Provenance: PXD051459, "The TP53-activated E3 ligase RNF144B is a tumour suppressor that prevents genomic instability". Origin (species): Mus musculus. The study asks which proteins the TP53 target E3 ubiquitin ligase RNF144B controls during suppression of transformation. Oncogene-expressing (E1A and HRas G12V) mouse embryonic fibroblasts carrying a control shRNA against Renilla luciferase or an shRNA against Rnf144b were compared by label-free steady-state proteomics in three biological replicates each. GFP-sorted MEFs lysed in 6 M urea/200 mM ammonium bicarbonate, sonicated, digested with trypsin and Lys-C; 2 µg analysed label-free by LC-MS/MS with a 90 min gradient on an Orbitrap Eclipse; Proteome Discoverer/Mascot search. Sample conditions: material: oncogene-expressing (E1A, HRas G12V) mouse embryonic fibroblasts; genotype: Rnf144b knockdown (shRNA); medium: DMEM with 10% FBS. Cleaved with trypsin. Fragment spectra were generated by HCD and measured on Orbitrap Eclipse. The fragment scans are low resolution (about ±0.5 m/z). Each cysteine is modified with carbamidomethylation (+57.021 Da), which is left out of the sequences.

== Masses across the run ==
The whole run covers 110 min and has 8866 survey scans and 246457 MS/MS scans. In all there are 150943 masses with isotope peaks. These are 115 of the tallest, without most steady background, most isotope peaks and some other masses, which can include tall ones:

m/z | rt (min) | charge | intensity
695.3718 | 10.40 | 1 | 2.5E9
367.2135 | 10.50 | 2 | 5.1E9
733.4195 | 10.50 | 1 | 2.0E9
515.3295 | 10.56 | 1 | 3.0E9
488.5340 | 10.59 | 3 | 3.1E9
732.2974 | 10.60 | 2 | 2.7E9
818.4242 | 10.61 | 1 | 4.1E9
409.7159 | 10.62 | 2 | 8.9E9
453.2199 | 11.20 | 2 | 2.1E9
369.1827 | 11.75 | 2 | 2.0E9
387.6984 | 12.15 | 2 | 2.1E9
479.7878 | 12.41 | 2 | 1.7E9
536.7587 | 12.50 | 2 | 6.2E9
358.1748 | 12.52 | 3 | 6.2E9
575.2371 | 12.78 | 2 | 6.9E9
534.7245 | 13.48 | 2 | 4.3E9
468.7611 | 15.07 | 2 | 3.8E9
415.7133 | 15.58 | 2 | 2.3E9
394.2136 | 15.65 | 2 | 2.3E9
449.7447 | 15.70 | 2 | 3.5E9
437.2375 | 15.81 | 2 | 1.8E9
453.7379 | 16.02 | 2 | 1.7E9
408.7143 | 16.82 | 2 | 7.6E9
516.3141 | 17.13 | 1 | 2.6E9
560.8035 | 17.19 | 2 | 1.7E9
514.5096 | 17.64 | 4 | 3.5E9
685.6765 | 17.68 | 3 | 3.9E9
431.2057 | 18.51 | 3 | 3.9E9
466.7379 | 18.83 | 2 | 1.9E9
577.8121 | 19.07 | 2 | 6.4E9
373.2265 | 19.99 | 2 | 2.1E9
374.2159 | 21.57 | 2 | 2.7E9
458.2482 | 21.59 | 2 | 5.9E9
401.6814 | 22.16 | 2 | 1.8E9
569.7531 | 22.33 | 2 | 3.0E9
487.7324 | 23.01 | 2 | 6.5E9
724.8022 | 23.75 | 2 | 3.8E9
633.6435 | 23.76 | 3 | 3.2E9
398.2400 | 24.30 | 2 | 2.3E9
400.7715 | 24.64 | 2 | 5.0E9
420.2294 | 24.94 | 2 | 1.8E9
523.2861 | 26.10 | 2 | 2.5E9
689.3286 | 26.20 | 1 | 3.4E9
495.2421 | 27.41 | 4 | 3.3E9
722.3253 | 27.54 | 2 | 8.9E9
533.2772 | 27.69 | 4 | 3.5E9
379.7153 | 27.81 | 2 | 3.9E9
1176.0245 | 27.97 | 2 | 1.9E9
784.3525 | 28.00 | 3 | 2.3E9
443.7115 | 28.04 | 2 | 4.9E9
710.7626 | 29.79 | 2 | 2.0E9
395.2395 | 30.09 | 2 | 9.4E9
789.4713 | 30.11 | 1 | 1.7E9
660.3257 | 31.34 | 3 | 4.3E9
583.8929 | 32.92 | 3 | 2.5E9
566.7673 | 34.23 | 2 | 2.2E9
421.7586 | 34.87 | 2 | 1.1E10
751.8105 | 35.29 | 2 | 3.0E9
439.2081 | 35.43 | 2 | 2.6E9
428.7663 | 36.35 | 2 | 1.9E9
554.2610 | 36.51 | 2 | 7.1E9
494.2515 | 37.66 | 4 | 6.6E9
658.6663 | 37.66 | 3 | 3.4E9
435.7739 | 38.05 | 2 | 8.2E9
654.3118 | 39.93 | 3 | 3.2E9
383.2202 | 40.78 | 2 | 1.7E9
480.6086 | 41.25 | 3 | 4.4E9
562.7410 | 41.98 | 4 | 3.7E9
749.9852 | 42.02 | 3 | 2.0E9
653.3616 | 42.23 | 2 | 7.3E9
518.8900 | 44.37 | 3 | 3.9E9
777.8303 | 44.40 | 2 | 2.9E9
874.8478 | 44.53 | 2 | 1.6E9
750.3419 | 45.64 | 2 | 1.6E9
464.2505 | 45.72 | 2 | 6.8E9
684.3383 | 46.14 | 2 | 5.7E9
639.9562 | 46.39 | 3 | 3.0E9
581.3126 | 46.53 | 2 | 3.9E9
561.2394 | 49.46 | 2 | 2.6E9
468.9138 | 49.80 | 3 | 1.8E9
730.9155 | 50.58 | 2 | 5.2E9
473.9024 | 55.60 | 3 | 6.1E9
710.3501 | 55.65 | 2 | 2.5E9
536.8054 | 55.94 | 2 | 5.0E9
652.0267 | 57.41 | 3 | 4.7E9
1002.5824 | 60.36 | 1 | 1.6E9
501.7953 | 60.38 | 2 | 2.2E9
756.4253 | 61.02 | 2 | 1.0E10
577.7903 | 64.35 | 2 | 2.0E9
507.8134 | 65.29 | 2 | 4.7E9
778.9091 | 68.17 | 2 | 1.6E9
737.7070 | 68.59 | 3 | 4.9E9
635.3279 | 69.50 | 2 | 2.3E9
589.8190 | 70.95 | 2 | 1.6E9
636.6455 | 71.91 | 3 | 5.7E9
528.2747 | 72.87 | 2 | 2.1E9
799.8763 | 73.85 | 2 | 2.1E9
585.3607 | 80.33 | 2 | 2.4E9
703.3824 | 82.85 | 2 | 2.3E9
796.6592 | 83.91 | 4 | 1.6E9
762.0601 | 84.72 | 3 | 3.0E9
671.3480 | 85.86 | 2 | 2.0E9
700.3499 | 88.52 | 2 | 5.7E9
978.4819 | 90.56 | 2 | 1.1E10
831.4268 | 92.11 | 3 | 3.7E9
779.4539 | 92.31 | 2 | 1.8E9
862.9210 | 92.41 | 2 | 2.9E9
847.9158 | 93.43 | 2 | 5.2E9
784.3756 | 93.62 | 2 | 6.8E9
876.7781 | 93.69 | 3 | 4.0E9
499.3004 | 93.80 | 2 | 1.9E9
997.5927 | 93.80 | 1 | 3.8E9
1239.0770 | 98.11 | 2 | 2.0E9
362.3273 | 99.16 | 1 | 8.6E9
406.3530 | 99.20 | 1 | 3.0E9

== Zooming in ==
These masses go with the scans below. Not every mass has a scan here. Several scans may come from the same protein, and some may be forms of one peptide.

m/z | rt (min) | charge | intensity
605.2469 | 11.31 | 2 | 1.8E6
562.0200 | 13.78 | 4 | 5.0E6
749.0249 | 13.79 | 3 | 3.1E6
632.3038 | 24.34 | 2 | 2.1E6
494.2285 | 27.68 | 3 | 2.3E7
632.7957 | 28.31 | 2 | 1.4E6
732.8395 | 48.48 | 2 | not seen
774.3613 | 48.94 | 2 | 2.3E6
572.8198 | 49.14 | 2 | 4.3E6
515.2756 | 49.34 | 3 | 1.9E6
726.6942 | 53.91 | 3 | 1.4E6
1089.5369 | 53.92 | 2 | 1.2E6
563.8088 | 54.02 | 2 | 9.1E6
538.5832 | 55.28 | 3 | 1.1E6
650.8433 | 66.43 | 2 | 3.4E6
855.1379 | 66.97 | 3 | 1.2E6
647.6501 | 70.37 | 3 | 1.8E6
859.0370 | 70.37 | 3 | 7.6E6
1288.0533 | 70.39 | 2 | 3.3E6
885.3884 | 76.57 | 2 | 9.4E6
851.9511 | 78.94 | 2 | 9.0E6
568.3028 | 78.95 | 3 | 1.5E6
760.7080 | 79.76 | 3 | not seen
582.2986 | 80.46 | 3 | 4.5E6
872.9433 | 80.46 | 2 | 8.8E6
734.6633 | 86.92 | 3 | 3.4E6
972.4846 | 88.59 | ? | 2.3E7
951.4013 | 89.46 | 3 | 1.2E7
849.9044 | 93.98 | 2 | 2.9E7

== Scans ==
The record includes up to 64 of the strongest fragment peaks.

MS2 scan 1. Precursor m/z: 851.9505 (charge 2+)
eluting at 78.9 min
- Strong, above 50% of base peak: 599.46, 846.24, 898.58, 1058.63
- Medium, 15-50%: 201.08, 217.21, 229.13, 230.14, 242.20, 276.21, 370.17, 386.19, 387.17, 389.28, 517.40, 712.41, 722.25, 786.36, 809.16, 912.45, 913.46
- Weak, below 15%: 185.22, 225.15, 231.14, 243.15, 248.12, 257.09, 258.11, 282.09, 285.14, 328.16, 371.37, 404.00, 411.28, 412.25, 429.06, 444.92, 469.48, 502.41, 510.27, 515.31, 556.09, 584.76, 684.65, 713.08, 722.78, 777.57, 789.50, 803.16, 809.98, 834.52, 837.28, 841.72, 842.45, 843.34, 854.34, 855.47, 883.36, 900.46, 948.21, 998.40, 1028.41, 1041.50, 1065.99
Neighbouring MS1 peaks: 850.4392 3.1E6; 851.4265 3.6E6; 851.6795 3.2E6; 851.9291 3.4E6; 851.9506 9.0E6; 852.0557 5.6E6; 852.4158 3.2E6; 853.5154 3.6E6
Proposed peptide: LQQFQCGELPLLTR
Probability: 0.99
Source protein: CST complex subunit CTC1 (Ctc1, Q5SUQ9)
Interpreted peaks:
- b2-NH3, 225.15
- b2, 242.20
- y2, 276.21
- b3, 370.17
- b3 iso1, 371.37
- y3, 389.28
- y4, 502.41
- b4, 517.40
- y5, 599.46
- y6, 712.41
- y8, 898.58
- y9, 1058.63

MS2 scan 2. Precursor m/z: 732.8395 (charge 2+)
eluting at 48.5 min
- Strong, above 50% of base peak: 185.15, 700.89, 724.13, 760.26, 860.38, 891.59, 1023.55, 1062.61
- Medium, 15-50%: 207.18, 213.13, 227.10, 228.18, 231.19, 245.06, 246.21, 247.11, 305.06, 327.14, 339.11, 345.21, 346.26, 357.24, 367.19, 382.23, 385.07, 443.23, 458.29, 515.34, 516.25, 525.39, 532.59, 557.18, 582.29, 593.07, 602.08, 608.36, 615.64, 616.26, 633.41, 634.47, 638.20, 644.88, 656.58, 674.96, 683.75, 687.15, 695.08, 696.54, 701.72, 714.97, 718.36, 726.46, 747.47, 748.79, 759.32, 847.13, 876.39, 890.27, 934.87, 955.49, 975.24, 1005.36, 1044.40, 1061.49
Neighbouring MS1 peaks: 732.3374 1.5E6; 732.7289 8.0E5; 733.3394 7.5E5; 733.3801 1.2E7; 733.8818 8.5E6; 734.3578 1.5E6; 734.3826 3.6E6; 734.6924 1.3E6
Proposed peptide: EDGTGNMDEGLVVK with an M+1 precursor
Probability: 0.99
Source protein: Condensin-2 complex subunit D3 (Ncapd3, Q6ZQK0)
Interpreted peaks:
- b2-H2O, 227.10
- b2, 245.06
- y2, 246.21
- y3-H2O, 327.14
- y3, 345.21
- b4-H2O, 385.07
- y4, 458.29
- y5, 515.34
- b6-NH3, 557.18
- b7-H2O, 687.15
- y7, 759.32
- y10, 1061.49

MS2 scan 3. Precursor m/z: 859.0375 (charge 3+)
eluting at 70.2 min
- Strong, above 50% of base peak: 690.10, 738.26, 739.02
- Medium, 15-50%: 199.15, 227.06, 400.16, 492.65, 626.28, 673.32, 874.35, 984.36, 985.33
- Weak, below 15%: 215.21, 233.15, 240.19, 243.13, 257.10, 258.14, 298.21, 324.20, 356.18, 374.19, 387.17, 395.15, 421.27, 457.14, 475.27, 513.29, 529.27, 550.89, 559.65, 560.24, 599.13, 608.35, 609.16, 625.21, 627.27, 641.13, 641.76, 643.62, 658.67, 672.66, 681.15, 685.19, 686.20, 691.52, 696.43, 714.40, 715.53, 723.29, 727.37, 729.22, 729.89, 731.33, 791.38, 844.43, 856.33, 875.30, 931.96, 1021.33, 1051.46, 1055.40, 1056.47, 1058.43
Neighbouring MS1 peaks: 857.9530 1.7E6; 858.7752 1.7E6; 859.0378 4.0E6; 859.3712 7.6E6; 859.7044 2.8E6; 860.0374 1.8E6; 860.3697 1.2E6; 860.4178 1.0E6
Proposed peptide: ELMTPAACPEPPPEAPSDGDHDEL
Probability: 0.99
Source protein: Glucosidase 2 subunit beta (Prkcsh, O08795)
Interpreted peaks:
- a2, 215.21
- b2, 243.13
- y4 2+, 257.10
- b3-H2O, 356.18
- b3, 374.19
- b4-H2O, 457.14
- b4, 475.27
- y9 2+, 492.65
- y4, 513.29
- b6-H2O, 625.21
- y6, 685.19
- y13 2+, 690.10
- b13 2+ or b7-H2O, 696.43
- b7, 714.40
- b7 iso1, 715.53
- y14 2+, 738.26
- b8-H2O, 856.33
- b8, 874.35
- b8 iso1, 875.30
- y9, 984.36
- y9 iso1, 985.33
- y10, 1055.40
- y10 iso1, 1056.47

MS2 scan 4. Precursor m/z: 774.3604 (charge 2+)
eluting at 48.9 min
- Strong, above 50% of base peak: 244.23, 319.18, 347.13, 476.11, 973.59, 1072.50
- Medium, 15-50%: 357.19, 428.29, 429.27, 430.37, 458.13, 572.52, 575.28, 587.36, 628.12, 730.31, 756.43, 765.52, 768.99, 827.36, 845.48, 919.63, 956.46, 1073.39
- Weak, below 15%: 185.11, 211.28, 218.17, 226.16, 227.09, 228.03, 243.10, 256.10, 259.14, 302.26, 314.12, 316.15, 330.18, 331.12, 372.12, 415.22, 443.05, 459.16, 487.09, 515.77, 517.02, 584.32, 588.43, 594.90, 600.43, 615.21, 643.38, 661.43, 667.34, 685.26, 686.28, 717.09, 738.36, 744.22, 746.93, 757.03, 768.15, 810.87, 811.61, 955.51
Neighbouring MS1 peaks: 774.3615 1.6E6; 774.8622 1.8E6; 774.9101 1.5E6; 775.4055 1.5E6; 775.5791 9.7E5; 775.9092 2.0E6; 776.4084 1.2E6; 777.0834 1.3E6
Proposed peptide: CWEVQDSGQTIPK
Probability: 0.99
Source protein: mRNA export factor (Rae1, Q8C570)
Interpreted peaks:
- y2-H2O, 226.16
- y2-NH3, 227.09
- y2, 244.23
- a2, 319.18
- b2, 347.13
- y3, 357.19
- b3-H2O or y4, 458.13
- b3, 476.11
- y9 2+, 487.09
- b4, 575.28
- y6, 643.38
- b5-H2O, 685.26
- y7, 730.31
- parent-H2O 2+, 765.52
- y8-H2O, 827.36
- y8, 845.48
- y9-H2O, 955.51
- y9-NH3, 956.46
- y9, 973.59
- y10, 1072.50

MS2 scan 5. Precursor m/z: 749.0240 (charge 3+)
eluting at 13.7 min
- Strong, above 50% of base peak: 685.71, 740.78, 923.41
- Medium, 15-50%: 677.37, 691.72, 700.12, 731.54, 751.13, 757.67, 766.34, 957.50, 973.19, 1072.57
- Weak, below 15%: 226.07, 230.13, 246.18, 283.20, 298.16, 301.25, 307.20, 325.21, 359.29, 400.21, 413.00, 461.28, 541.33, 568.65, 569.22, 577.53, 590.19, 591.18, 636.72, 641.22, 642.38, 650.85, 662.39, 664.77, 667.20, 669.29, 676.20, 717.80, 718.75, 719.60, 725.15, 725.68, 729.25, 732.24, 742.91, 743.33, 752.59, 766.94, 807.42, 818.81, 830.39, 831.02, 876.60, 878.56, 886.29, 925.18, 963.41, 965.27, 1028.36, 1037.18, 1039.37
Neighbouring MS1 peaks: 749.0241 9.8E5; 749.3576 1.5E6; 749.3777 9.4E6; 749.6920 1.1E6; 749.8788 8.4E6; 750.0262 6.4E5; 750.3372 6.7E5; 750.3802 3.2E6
Proposed peptide: ATQVGEKPPKDESASEESEAR
Probability: 0.99
Source protein: Vasodilator-stimulated phosphoprotein (Vasp, P70460)
Interpreted peaks:
- y2, 246.18
- b3-H2O, 283.20
- b3, 301.25
- b4, 400.21
- b6-NH3, 569.22
- y12 2+, 669.29
- y13 2+, 717.80
- y20 3+, 725.68
- parent-H2O 3+, 743.33
- y14 2+, 766.34
- y7, 807.42
- y15 2+, 830.39
- y8, 878.56
- y17 2+, 923.41
- y18 2+, 973.19
- y19 2+, 1037.18

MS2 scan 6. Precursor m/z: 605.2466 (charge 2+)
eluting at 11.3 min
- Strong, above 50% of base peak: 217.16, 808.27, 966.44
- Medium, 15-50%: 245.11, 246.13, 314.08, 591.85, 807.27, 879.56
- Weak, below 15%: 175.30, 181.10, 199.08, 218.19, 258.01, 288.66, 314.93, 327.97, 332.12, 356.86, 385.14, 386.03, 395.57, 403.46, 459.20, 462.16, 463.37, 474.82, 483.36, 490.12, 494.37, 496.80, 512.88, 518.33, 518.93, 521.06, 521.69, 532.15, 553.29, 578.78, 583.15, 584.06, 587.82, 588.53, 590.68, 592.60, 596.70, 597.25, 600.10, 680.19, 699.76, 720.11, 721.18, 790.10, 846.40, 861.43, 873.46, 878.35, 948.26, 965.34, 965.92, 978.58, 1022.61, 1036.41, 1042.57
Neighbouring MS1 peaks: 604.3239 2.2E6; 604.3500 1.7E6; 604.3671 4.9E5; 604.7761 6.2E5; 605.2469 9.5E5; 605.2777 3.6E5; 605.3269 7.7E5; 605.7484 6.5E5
Compared with scan 5, this peptide measures about 1035.57 Da lighter. Shared peaks include that scan's y2, y7 and y8.
Proposed peptide: DESASEESEAR
Probability: 0.99
Source protein: Vasodilator-stimulated phosphoprotein (Vasp, P70460)
Interpreted peaks:
- a2, 217.16
- b2, 245.11
- y2, 246.13
- b3-H2O, 314.08
- b3, 332.12
- b4-H2O, 385.14
- y4, 462.16
- y9 2+, 483.36
- b5, 490.12
- y6 or a7, 720.11
- y7, 807.27
- y8, 878.35
- y9-NH3, 948.26
- y9, 965.34

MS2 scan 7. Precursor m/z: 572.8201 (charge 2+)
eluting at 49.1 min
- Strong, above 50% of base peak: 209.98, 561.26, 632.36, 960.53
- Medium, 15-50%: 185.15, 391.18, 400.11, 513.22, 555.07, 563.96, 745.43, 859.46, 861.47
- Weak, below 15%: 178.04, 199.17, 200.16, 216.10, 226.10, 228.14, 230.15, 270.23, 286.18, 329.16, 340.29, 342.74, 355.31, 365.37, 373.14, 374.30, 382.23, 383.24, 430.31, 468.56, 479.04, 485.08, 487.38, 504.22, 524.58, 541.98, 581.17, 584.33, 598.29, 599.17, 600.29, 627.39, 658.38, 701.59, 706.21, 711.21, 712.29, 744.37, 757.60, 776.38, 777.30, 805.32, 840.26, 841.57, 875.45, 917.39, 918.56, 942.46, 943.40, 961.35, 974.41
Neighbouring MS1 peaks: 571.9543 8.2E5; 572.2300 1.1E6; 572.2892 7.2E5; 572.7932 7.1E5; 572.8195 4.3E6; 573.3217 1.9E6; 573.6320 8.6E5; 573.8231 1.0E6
Proposed peptide: ALTNLAGISER
Probability: 0.99
Source protein: Protein unc-45 homolog A (Unc45a, Q99KD5)
Interpreted peaks:
- b2, 185.15
- b3, 286.18
- b4-H2O, 382.23
- b4-NH3, 383.24
- y3, 391.18
- b4, 400.11
- y8 2+, 430.31
- y4, 504.22
- b5, 513.22
- y5, 561.26
- parent-H2O 2+, 563.96
- b6, 584.33
- y6, 632.36
- y7, 745.43
- b9, 841.57
- y8, 859.46
- y9-H2O, 942.46
- y9-NH3, 943.40
- y9, 960.53
- y9 iso1, 961.35

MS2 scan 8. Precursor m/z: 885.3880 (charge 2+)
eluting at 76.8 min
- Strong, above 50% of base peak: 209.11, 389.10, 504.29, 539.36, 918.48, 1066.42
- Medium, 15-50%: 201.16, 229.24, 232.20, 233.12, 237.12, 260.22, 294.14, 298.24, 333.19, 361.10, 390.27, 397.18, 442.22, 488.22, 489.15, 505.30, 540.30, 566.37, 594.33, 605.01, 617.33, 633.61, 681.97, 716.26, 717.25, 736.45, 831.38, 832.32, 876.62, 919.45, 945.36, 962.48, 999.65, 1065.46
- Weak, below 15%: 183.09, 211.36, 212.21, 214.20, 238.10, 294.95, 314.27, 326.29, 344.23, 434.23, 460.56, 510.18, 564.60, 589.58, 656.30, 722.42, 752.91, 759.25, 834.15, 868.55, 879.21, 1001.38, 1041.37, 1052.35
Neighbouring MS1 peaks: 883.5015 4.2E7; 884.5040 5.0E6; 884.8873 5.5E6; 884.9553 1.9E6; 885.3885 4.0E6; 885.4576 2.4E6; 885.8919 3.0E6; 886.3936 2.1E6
Proposed peptide: unassigned

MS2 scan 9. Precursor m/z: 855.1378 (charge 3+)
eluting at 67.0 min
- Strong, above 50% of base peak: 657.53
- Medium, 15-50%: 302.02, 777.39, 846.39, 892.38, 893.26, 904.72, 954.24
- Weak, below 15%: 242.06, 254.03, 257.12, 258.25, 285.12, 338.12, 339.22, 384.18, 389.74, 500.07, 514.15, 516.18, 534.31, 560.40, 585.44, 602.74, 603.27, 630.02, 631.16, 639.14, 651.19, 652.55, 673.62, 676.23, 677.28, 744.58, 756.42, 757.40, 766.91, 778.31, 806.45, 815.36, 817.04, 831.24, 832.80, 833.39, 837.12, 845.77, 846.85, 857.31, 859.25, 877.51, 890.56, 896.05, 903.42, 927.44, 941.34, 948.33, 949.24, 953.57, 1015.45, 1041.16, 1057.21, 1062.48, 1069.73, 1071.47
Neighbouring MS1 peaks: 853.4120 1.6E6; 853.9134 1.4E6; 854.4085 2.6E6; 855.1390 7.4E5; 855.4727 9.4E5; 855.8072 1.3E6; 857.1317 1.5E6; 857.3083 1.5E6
Proposed peptide: PRPVSQLVAQQVTQQFVPPTQSK
Probability: 0.99
Source protein: YY1-associated factor 2 (Yaf2, Q99LW6)
Interpreted peaks:
- b2, 254.03
- b7 2+, 389.74
- y9 2+, 516.18
- y5, 560.40
- b11 2+, 602.74
- b12 2+, 652.55
- y6, 657.53
- y13 2+, 744.58
- y7, 756.42
- y7 iso1, 757.40
- b14 2+, 766.91
- b15 2+, 831.24
- b8, 877.51
- y8, 903.42
- b16 2+, 904.72
- b17 2+, 954.24

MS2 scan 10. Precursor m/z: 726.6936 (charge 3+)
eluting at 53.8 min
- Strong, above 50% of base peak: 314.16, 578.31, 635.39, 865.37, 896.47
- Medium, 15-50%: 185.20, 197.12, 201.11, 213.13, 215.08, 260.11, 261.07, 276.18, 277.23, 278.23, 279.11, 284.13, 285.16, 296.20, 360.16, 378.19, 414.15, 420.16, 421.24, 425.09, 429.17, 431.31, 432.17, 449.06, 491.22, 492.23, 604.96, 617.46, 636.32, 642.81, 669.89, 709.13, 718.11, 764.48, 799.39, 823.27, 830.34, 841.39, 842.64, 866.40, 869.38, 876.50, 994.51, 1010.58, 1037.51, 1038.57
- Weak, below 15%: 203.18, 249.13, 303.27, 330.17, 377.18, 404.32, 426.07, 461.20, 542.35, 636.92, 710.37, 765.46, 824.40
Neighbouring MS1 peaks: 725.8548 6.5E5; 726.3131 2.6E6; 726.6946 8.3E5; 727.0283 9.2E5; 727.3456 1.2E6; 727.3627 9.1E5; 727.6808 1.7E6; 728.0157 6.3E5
Proposed peptide: LVASGPSQTPVFETEGSAGTSR
Probability: 0.99
Source protein: CST complex subunit CTC1 (Ctc1, Q5SUQ9)
Interpreted peaks:
- a2, 185.20
- b2, 213.13
- b3, 284.13
- y4, 420.16
- y5, 491.22
- y6, 578.31
- y7, 635.39
- y7 iso1, 636.32
- y8, 764.48
- y8 iso1, 765.46
- b9, 841.39
- y9, 865.37
- y9 iso1, 866.40
- y10, 994.51
- b11, 1037.51
- b11 iso1, 1038.57

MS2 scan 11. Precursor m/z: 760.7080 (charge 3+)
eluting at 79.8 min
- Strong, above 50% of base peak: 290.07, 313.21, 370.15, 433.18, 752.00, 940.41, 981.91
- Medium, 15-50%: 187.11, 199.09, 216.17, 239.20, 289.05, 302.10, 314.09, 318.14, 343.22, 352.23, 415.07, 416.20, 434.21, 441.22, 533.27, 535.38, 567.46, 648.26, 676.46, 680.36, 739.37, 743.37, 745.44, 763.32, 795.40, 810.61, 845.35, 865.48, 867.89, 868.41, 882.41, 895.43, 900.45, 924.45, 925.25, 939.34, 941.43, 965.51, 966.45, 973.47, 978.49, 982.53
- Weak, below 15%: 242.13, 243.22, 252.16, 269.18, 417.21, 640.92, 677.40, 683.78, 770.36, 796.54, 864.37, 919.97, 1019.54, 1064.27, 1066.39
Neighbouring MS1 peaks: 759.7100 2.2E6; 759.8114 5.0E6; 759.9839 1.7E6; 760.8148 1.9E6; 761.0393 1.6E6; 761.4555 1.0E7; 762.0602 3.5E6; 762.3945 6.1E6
Proposed peptide: MWDLN[Deamidated]SNQAIQIAQHDAPVK
Probability: 0.65
Lower-ranked matches: MWDLNSN[Deamidated]QAIQIAQHDAPVK [0.20]
Source protein: mRNA export factor (Rae1, Q8C570)
Interpreted peaks (first sequence):
- a2, 290.07
- b2, 318.14
- y3, 343.22
- b3, 433.18
- b3 iso1, 434.21
- y15 2+, 810.61
- b7-NH3, 845.35
- y8, 865.48
- y16 2+, 867.89
- y17 2+, 924.45
- y9, 978.49
- y18 2+, 981.91

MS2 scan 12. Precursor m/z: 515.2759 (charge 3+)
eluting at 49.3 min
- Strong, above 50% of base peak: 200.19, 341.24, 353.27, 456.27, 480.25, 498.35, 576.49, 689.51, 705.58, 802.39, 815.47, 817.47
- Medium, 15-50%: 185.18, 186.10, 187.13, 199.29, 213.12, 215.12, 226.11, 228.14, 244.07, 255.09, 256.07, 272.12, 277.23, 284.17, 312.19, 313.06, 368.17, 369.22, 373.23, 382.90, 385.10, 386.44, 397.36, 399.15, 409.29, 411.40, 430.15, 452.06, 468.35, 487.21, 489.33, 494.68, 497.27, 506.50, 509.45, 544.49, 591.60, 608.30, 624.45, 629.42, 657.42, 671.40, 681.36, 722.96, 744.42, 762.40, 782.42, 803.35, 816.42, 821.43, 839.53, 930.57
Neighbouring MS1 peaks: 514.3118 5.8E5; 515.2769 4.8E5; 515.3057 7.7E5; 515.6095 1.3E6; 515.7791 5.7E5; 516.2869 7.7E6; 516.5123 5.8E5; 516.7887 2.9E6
Proposed peptide: RWLPAGTGPQAFSR
Probability: 0.99
Source protein: Vasodilator-stimulated phosphoprotein (Vasp, P70460)
Interpreted peaks:
- y2-H2O, 244.07
- b4 2+, 277.23
- b5 2+, 313.06
- b6 2+, 341.24
- b7-H2O 2+, 382.90
- y3, 409.29
- b3, 456.27
- y4, 480.25
- parent-H2O 3+, 509.45
- y5, 608.30
- b5, 624.45
- b6, 681.36
- y6, 705.58
- y7, 762.40
- b7, 782.42
- b8-H2O, 821.43
- b8, 839.53

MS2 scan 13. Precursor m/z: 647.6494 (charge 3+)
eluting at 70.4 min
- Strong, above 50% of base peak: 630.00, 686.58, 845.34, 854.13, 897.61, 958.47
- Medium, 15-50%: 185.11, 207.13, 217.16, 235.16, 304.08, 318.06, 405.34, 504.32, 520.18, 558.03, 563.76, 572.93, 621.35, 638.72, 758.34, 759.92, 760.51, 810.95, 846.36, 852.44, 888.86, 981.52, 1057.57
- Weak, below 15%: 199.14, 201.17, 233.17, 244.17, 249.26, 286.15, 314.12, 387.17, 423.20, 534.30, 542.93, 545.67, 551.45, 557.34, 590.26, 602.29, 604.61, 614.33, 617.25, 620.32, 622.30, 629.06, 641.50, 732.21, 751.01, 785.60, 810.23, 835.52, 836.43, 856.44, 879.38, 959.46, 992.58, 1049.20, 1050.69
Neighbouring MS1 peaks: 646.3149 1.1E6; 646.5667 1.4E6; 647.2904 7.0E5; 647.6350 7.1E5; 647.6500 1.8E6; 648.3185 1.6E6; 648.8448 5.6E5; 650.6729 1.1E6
Proposed peptide: FSSTFINSVISHTDTER
Probability: 0.99
Source protein: Condensin-2 complex subunit D3 (Ncapd3, Q6ZQK0)
Interpreted peaks:
- a2, 207.13
- b2, 235.16
- y2-H2O, 286.15
- y2, 304.08
- y3-H2O, 387.17
- y3, 405.34
- b4, 423.20
- y4, 520.18
- y10-H2O 2+ or y15-H2O 3+, 563.76
- y10 2+, 572.93
- y5, 621.35
- y5 iso1, 622.30
- y11 2+, 630.00
- y12 2+, 686.58
- y6, 758.34
- y13 2+, 759.92
- y7, 845.34
- y7 iso1, 846.36
- y15 2+, 854.13
- y16 2+, 897.61
- y8, 958.47
- y8 iso1, 959.46
- y9, 1057.57

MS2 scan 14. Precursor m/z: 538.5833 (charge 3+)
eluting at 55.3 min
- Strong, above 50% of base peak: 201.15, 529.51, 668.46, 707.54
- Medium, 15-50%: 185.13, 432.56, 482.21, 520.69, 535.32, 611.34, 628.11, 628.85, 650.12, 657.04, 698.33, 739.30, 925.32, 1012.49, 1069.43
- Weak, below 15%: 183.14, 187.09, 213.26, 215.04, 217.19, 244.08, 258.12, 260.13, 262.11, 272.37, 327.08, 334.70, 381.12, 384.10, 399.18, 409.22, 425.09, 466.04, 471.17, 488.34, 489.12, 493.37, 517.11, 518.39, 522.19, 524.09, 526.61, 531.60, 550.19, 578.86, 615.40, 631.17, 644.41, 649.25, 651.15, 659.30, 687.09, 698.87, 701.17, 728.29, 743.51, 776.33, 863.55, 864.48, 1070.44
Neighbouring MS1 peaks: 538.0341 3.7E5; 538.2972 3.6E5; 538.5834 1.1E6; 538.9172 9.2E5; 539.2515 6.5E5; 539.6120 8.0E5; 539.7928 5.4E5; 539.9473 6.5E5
Proposed peptide: SLGTWGSWAGPDHDK
Probability: 0.99
Source protein: Glucosidase 2 subunit beta (Prkcsh, O08795)
Interpreted peaks:
- b2-H2O, 183.14
- b2, 201.15
- b3, 258.12
- y2, 262.11
- y6 2+, 334.70
- y3, 399.18
- b10-H2O 2+, 493.37
- y10 2+, 535.32
- y5, 611.34
- y6, 668.46
- y13-H2O 2+, 698.33
- y13 2+, 707.54
- y7, 739.30
- y8, 925.32
- y9, 1012.49
- y10, 1069.43
- y10 iso1, 1070.44

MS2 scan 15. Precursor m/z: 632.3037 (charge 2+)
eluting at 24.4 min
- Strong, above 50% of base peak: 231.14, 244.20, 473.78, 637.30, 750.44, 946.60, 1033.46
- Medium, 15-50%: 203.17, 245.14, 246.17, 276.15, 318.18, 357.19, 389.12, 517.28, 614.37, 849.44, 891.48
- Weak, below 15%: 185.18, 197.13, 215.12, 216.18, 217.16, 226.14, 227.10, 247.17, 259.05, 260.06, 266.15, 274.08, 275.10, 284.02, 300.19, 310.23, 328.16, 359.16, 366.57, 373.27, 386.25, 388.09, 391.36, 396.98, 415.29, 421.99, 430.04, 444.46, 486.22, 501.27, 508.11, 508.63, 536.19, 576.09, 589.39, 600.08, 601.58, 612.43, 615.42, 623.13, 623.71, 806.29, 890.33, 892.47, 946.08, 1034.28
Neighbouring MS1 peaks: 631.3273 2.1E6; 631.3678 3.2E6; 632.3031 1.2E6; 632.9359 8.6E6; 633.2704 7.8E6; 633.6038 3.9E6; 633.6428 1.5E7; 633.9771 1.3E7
Proposed peptide: TESPVLTNSCR
Probability: 0.99
Source protein: Protein unc-45 homolog A (Unc45a, Q99KD5)
Interpreted peaks:
- a2, 203.17
- b2, 231.14
- b3-H2O, 300.19
- b3, 318.18
- b4, 415.29
- y8 2+, 473.78
- y9 2+, 517.28
- y4, 536.19
- y5, 637.30
- y6, 750.44
- y7, 849.44
- y8, 946.60
- y9, 1033.46
- y9 iso1, 1034.28

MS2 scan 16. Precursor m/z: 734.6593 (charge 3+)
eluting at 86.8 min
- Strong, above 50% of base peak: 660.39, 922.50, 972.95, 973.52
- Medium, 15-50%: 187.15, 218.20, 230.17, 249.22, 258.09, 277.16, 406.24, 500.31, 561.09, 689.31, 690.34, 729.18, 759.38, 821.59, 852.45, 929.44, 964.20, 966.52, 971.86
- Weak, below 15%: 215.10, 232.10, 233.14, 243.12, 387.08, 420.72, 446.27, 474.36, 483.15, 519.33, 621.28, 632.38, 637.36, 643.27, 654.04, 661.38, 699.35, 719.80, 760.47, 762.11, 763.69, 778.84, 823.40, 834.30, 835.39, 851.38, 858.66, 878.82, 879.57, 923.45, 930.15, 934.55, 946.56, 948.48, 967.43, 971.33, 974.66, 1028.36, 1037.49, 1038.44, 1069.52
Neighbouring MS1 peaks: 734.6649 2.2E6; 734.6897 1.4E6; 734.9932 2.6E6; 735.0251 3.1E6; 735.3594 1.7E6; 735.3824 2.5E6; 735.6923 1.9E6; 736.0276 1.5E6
Proposed peptide: AWSTDDFFAGLREDEEDAK
Probability: 0.98
Source protein: WD repeat-containing protein 55 (Wdr55, Q9CX97)
Interpreted peaks:
- y2, 218.20
- a2, 230.17
- b2, 258.09
- b4, 446.27
- b5, 561.09
- y12 2+, 690.34
- y14 2+, 821.59
- b7, 823.40
- y15 2+, 878.82
- y16 2+, 929.44
- y17 2+, 972.95
- b18 2+, 1028.36

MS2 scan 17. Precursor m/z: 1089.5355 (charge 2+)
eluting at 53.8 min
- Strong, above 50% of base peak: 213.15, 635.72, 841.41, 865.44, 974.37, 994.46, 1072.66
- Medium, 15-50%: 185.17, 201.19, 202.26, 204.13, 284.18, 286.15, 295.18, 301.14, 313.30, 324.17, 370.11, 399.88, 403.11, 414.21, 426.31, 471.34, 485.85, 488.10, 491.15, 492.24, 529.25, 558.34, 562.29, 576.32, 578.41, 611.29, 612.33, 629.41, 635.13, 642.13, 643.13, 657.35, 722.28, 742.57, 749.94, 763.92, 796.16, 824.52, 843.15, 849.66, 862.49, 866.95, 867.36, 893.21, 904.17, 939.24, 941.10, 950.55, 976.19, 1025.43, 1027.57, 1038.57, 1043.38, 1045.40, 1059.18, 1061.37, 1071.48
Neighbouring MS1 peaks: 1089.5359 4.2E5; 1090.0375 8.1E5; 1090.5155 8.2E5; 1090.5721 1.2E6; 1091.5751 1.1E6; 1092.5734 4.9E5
Same neutral mass as scan 10, in a different charge state and at about the same time. Recurring here: that scan's b2, b3, b9, y5, y6, y9 and y10.
Proposed peptide: LVASGPSQTPVFETEGSAGTSR
Probability: 0.99
Source protein: CST complex subunit CTC1 (Ctc1, Q5SUQ9)
Interpreted peaks:
- a2, 185.17
- b2, 213.15
- b3, 284.18
- y5, 491.15
- y6, 578.41
- b7, 612.33
- b9, 841.41
- y9, 865.44
- y10, 994.46

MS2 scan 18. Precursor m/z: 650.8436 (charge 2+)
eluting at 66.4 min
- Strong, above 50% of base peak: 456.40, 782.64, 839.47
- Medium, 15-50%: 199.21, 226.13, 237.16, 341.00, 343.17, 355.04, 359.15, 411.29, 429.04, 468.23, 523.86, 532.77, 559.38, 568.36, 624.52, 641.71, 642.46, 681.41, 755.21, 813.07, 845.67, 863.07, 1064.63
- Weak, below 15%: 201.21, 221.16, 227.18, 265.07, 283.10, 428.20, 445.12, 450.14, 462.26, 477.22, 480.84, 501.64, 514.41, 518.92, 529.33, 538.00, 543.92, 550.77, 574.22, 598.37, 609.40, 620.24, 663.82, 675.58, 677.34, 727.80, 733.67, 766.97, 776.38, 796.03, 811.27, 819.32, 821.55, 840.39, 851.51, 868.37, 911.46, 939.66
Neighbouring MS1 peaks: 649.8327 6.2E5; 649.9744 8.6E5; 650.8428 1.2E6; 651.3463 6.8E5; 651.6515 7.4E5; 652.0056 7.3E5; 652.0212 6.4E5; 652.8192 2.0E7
Relative to scan 12, the neutral mass is about 243.13 Da lighter. Shared peaks include that scan's b3, b5, b6, b7 and b8. Shifted by that mass: scan 12's y4 to 237.16 (y2 here), y6 to 462.26 (y4 here).
Proposed peptide: RWLPAGTGPQAF
Probability: 0.99
Source protein: Vasodilator-stimulated phosphoprotein (Vasp, P70460)
Interpreted peaks:
- y2, 237.16
- b2, 343.17
- a3, 428.20
- b3, 456.40
- y4, 462.26
- b11 2+, 568.36
- y6, 620.24
- b5, 624.52
- parent-H2O 2+, 641.71
- y7, 677.34
- b6, 681.41
- b7, 782.64
- b8-H2O, 821.55
- b8, 839.47
- b8 iso1, 840.39
- y9, 845.67
- b10, 1064.63

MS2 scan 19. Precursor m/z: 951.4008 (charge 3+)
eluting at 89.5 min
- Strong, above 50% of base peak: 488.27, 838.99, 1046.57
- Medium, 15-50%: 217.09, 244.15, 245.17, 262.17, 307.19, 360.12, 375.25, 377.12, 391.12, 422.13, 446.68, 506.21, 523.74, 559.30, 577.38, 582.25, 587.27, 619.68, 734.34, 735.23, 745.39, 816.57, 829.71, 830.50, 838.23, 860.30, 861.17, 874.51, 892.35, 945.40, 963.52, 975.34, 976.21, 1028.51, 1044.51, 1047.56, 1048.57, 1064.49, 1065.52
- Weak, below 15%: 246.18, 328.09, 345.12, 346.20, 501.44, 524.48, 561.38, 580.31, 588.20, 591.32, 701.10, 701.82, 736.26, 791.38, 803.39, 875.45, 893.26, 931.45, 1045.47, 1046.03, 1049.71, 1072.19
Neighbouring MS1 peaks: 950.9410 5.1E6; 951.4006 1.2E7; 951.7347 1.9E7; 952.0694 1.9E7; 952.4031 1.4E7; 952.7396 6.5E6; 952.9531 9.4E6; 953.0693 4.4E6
Proposed peptide: PFTCLDGTATIPFDQVNDDYCDCK
Probability: 0.99
Source protein: Glucosidase 2 subunit beta (Prkcsh, O08795)
Interpreted peaks:
- a2, 217.09
- b2, 245.17
- y2, 307.19
- b3, 346.20
- y3, 422.13
- b4-H2O or y7 2+, 488.27
- b4, 506.21
- y4, 582.25
- a5, 591.32
- b6, 734.34
- y5, 745.39
- b7, 791.38
- y13 2+, 838.23
- y6, 860.30
- y6 iso1, 861.17
- b8, 892.35
- b8 iso1, 893.26
- b9, 963.52
- y7, 975.34
- y7 iso1, 976.21
- b10, 1064.49

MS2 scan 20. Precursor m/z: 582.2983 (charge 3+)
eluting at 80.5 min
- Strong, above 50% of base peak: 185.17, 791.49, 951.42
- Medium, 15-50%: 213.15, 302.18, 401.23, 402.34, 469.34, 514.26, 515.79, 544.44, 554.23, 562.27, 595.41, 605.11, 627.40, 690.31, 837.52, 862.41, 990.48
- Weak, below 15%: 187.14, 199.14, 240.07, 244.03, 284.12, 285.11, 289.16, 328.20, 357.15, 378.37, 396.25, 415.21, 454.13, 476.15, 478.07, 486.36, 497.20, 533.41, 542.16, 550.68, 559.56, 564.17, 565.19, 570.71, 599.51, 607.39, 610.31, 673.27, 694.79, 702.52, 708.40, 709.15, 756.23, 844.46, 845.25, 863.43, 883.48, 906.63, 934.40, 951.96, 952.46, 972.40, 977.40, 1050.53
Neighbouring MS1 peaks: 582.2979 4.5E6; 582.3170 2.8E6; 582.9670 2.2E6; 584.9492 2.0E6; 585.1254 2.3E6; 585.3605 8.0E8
Proposed peptide: WDVLIQQATQCLNR
Probability: 0.99
Source protein: Heterogeneous nuclear ribonucleoprotein U-like protein 1 (Hnrnpul1, Q8VDM6)
Interpreted peaks:
- b2-H2O, 284.12
- y2, 289.16
- b2, 302.18
- y6 2+, 396.25
- b3, 401.23
- b8 2+, 478.07
- b4, 514.26
- y4, 562.27
- y10-H2O 2+, 607.39
- b5-NH3, 610.31
- b5, 627.40
- y11 2+ or y5-NH3, 673.27
- y5, 690.31
- y6, 791.49
- y7-H2O, 844.46
- y7, 862.41
- y7 iso1, 863.43
- b7, 883.48
- y8-H2O, 972.40
- y8, 990.48

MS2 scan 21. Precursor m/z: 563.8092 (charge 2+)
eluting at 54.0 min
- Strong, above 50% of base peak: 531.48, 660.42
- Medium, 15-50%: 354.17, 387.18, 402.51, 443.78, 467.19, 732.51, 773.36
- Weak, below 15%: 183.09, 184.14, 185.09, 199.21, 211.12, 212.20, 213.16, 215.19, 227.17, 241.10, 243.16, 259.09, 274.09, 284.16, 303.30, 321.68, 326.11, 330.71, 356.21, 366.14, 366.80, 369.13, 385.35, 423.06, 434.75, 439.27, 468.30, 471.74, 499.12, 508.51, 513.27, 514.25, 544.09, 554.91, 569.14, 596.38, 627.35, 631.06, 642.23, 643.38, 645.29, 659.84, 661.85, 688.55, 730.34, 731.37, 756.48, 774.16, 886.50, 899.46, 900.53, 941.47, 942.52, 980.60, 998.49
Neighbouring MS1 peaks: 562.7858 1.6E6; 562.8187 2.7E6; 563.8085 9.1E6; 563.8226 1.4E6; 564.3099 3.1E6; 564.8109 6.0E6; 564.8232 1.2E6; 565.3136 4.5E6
Proposed peptide: [Gln->pyro-Glu]-QELLEEVRK
Probability: 0.99
Source protein: Vasodilator-stimulated phosphoprotein (Vasp, P70460)
Interpreted peaks:
- b2, 241.10
- y2, 303.30
- a3, 326.11
- b3, 354.17
- y3-NH3, 385.35
- y6 2+, 387.18
- y3, 402.51
- a4, 439.27
- y7 2+, 443.78
- b4, 467.19
- b4 iso1, 468.30
- y4, 531.48
- parent-H2O 2+, 554.91
- b5, 596.38
- y5, 660.42
- y6-NH3, 756.48
- y6, 773.36
- y7, 886.50
- b8, 980.60

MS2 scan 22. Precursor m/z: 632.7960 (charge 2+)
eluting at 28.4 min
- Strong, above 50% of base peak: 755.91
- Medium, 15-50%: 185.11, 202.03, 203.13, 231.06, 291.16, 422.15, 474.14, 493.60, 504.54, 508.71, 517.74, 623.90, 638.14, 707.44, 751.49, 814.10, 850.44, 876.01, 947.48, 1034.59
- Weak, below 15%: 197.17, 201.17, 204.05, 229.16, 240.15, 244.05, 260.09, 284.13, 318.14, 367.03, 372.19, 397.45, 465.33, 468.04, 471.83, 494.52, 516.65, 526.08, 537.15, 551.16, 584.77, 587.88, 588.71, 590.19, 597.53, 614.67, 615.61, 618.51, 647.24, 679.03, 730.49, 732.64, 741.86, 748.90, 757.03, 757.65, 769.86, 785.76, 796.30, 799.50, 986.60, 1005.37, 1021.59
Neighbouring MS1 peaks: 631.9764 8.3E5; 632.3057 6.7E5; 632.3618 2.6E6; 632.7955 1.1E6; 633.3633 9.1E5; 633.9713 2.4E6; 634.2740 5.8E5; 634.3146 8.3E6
Relative to scan 15, the neutral mass is about 0.98 Da heavier. The peaks in common include scan 15's b2, b3 and y9 2+.
Proposed peptide: TESPVLTN[Deamidated]SCR
Probability: 0.99
Source protein: Protein unc-45 homolog A (Unc45a, Q99KD5)
Interpreted peaks:
- b2, 231.06
- b3, 318.14
- y3, 422.15
- y9 2+, 517.74
- y4, 537.15
- parent-H2O 2+, 623.90
- y5, 638.14
- y6, 751.49
- y7, 850.44
- y8, 947.48
- y9, 1034.59

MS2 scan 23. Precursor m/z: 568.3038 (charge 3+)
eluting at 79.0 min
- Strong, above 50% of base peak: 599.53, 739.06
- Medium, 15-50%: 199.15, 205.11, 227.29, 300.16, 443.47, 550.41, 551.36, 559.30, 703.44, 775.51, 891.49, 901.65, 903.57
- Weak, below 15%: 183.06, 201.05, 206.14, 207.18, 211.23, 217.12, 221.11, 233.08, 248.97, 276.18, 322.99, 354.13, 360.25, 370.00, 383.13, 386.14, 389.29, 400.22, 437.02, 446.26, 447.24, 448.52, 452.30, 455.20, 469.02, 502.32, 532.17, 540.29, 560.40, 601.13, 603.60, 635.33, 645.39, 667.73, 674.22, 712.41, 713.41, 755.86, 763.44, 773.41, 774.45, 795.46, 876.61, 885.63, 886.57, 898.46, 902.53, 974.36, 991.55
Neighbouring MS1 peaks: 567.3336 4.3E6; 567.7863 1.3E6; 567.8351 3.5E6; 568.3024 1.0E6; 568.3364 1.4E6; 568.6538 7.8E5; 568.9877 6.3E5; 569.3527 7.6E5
The same neutral mass as scan 1, in a different charge state and at about the same time. Shared peaks include scan 1's y2, y3, y4, y5, y6 and y8.
Proposed peptide: LQQFQCGELPLLTR
Probability: 0.99
Source protein: CST complex subunit CTC1 (Ctc1, Q5SUQ9)
Interpreted peaks:
- y2, 276.18
- y3, 389.29
- y4, 502.32
- y5, 599.53
- b5, 645.39
- y11 2+, 667.73
- y6, 712.41
- y6 iso1, 713.41
- y13 2+, 795.46
- y8, 898.46
- b8-NH3, 974.36
- b8, 991.55

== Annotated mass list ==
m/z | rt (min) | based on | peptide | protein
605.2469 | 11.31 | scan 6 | DESASEESEAR | Vasp
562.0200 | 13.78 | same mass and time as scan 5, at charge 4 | ATQVGEKPPKDESASEESEAR | Vasp
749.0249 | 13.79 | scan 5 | ATQVGEKPPKDESASEESEAR | Vasp
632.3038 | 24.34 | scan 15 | TESPVLTNSCR | Unc45a
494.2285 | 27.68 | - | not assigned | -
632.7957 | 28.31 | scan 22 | TESPVLTN[Deamidated]SCR | Unc45a
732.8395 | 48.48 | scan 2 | EDGTGNMDEGLVVK with an M+1 precursor | Ncapd3
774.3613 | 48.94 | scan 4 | CWEVQDSGQTIPK | Rae1
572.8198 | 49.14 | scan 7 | ALTNLAGISER | Unc45a
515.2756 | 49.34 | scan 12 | RWLPAGTGPQAFSR | Vasp
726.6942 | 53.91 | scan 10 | LVASGPSQTPVFETEGSAGTSR | Ctc1
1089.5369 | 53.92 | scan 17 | LVASGPSQTPVFETEGSAGTSR | Ctc1
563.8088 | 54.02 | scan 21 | [Gln->pyro-Glu]-QELLEEVRK | Vasp
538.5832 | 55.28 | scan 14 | SLGTWGSWAGPDHDK | Prkcsh
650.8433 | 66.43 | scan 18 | RWLPAGTGPQAF | Vasp
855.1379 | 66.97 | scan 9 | PRPVSQLVAQQVTQQFVPPTQSK | Yaf2
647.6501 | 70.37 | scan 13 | FSSTFINSVISHTDTER | Ncapd3
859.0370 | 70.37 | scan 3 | ELMTPAACPEPPPEAPSDGDHDEL | Prkcsh
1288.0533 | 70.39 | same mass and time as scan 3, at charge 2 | ELMTPAACPEPPPEAPSDGDHDEL | Prkcsh
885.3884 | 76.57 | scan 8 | not assigned | -
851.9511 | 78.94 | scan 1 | LQQFQCGELPLLTR | Ctc1
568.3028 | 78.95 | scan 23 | LQQFQCGELPLLTR | Ctc1
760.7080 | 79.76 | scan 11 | MWDLN[Deamidated]SNQAIQIAQHDAPVK (site uncertain) | Rae1
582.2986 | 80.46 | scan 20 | WDVLIQQATQCLNR | Hnrnpul1
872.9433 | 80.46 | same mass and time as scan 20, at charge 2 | WDVLIQQATQCLNR | Hnrnpul1
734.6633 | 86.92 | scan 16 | AWSTDDFFAGLREDEEDAK | Wdr55
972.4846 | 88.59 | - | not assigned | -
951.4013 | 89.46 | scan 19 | PFTCLDGTATIPFDQVNDDYCDCK | Prkcsh
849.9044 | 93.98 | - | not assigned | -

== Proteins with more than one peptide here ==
- Scans 1, 10, 17 and 23: 2 peptides of CST complex subunit CTC1 (Ctc1, Q5SUQ9). These scans cover residues 814-835 and 1171-1184 of its 1212 residues.
- Scans 2 and 13: 2 peptides of Condensin-2 complex subunit D3 (Ncapd3, Q6ZQK0). These scans cover residues 693-709 and 837-850 of its 1506 residues.
- Scans 3, 14 and 19: 3 peptides of Glucosidase 2 subunit beta (Prkcsh, O08795). These scans cover residues 36-59, 438-452 and 498-521 of its 521 residues.
- Scans 4 and 11: 2 peptides of mRNA export factor (Rae1, Q8C570). These scans cover residues 68-80 and 112-131 of its 368 residues.
- Scans 5, 6, 12, 18 and 21: 5 peptides of Vasodilator-stimulated phosphoprotein (Vasp, P70460). These scans cover residues 22-35, 273-293 and 344-352 of its 375 residues.
- Scans 7, 15 and 22: 2 peptides of Protein unc-45 homolog A (Unc45a, Q99KD5). These scans cover residues 654-664 and 756-766 of its 944 residues.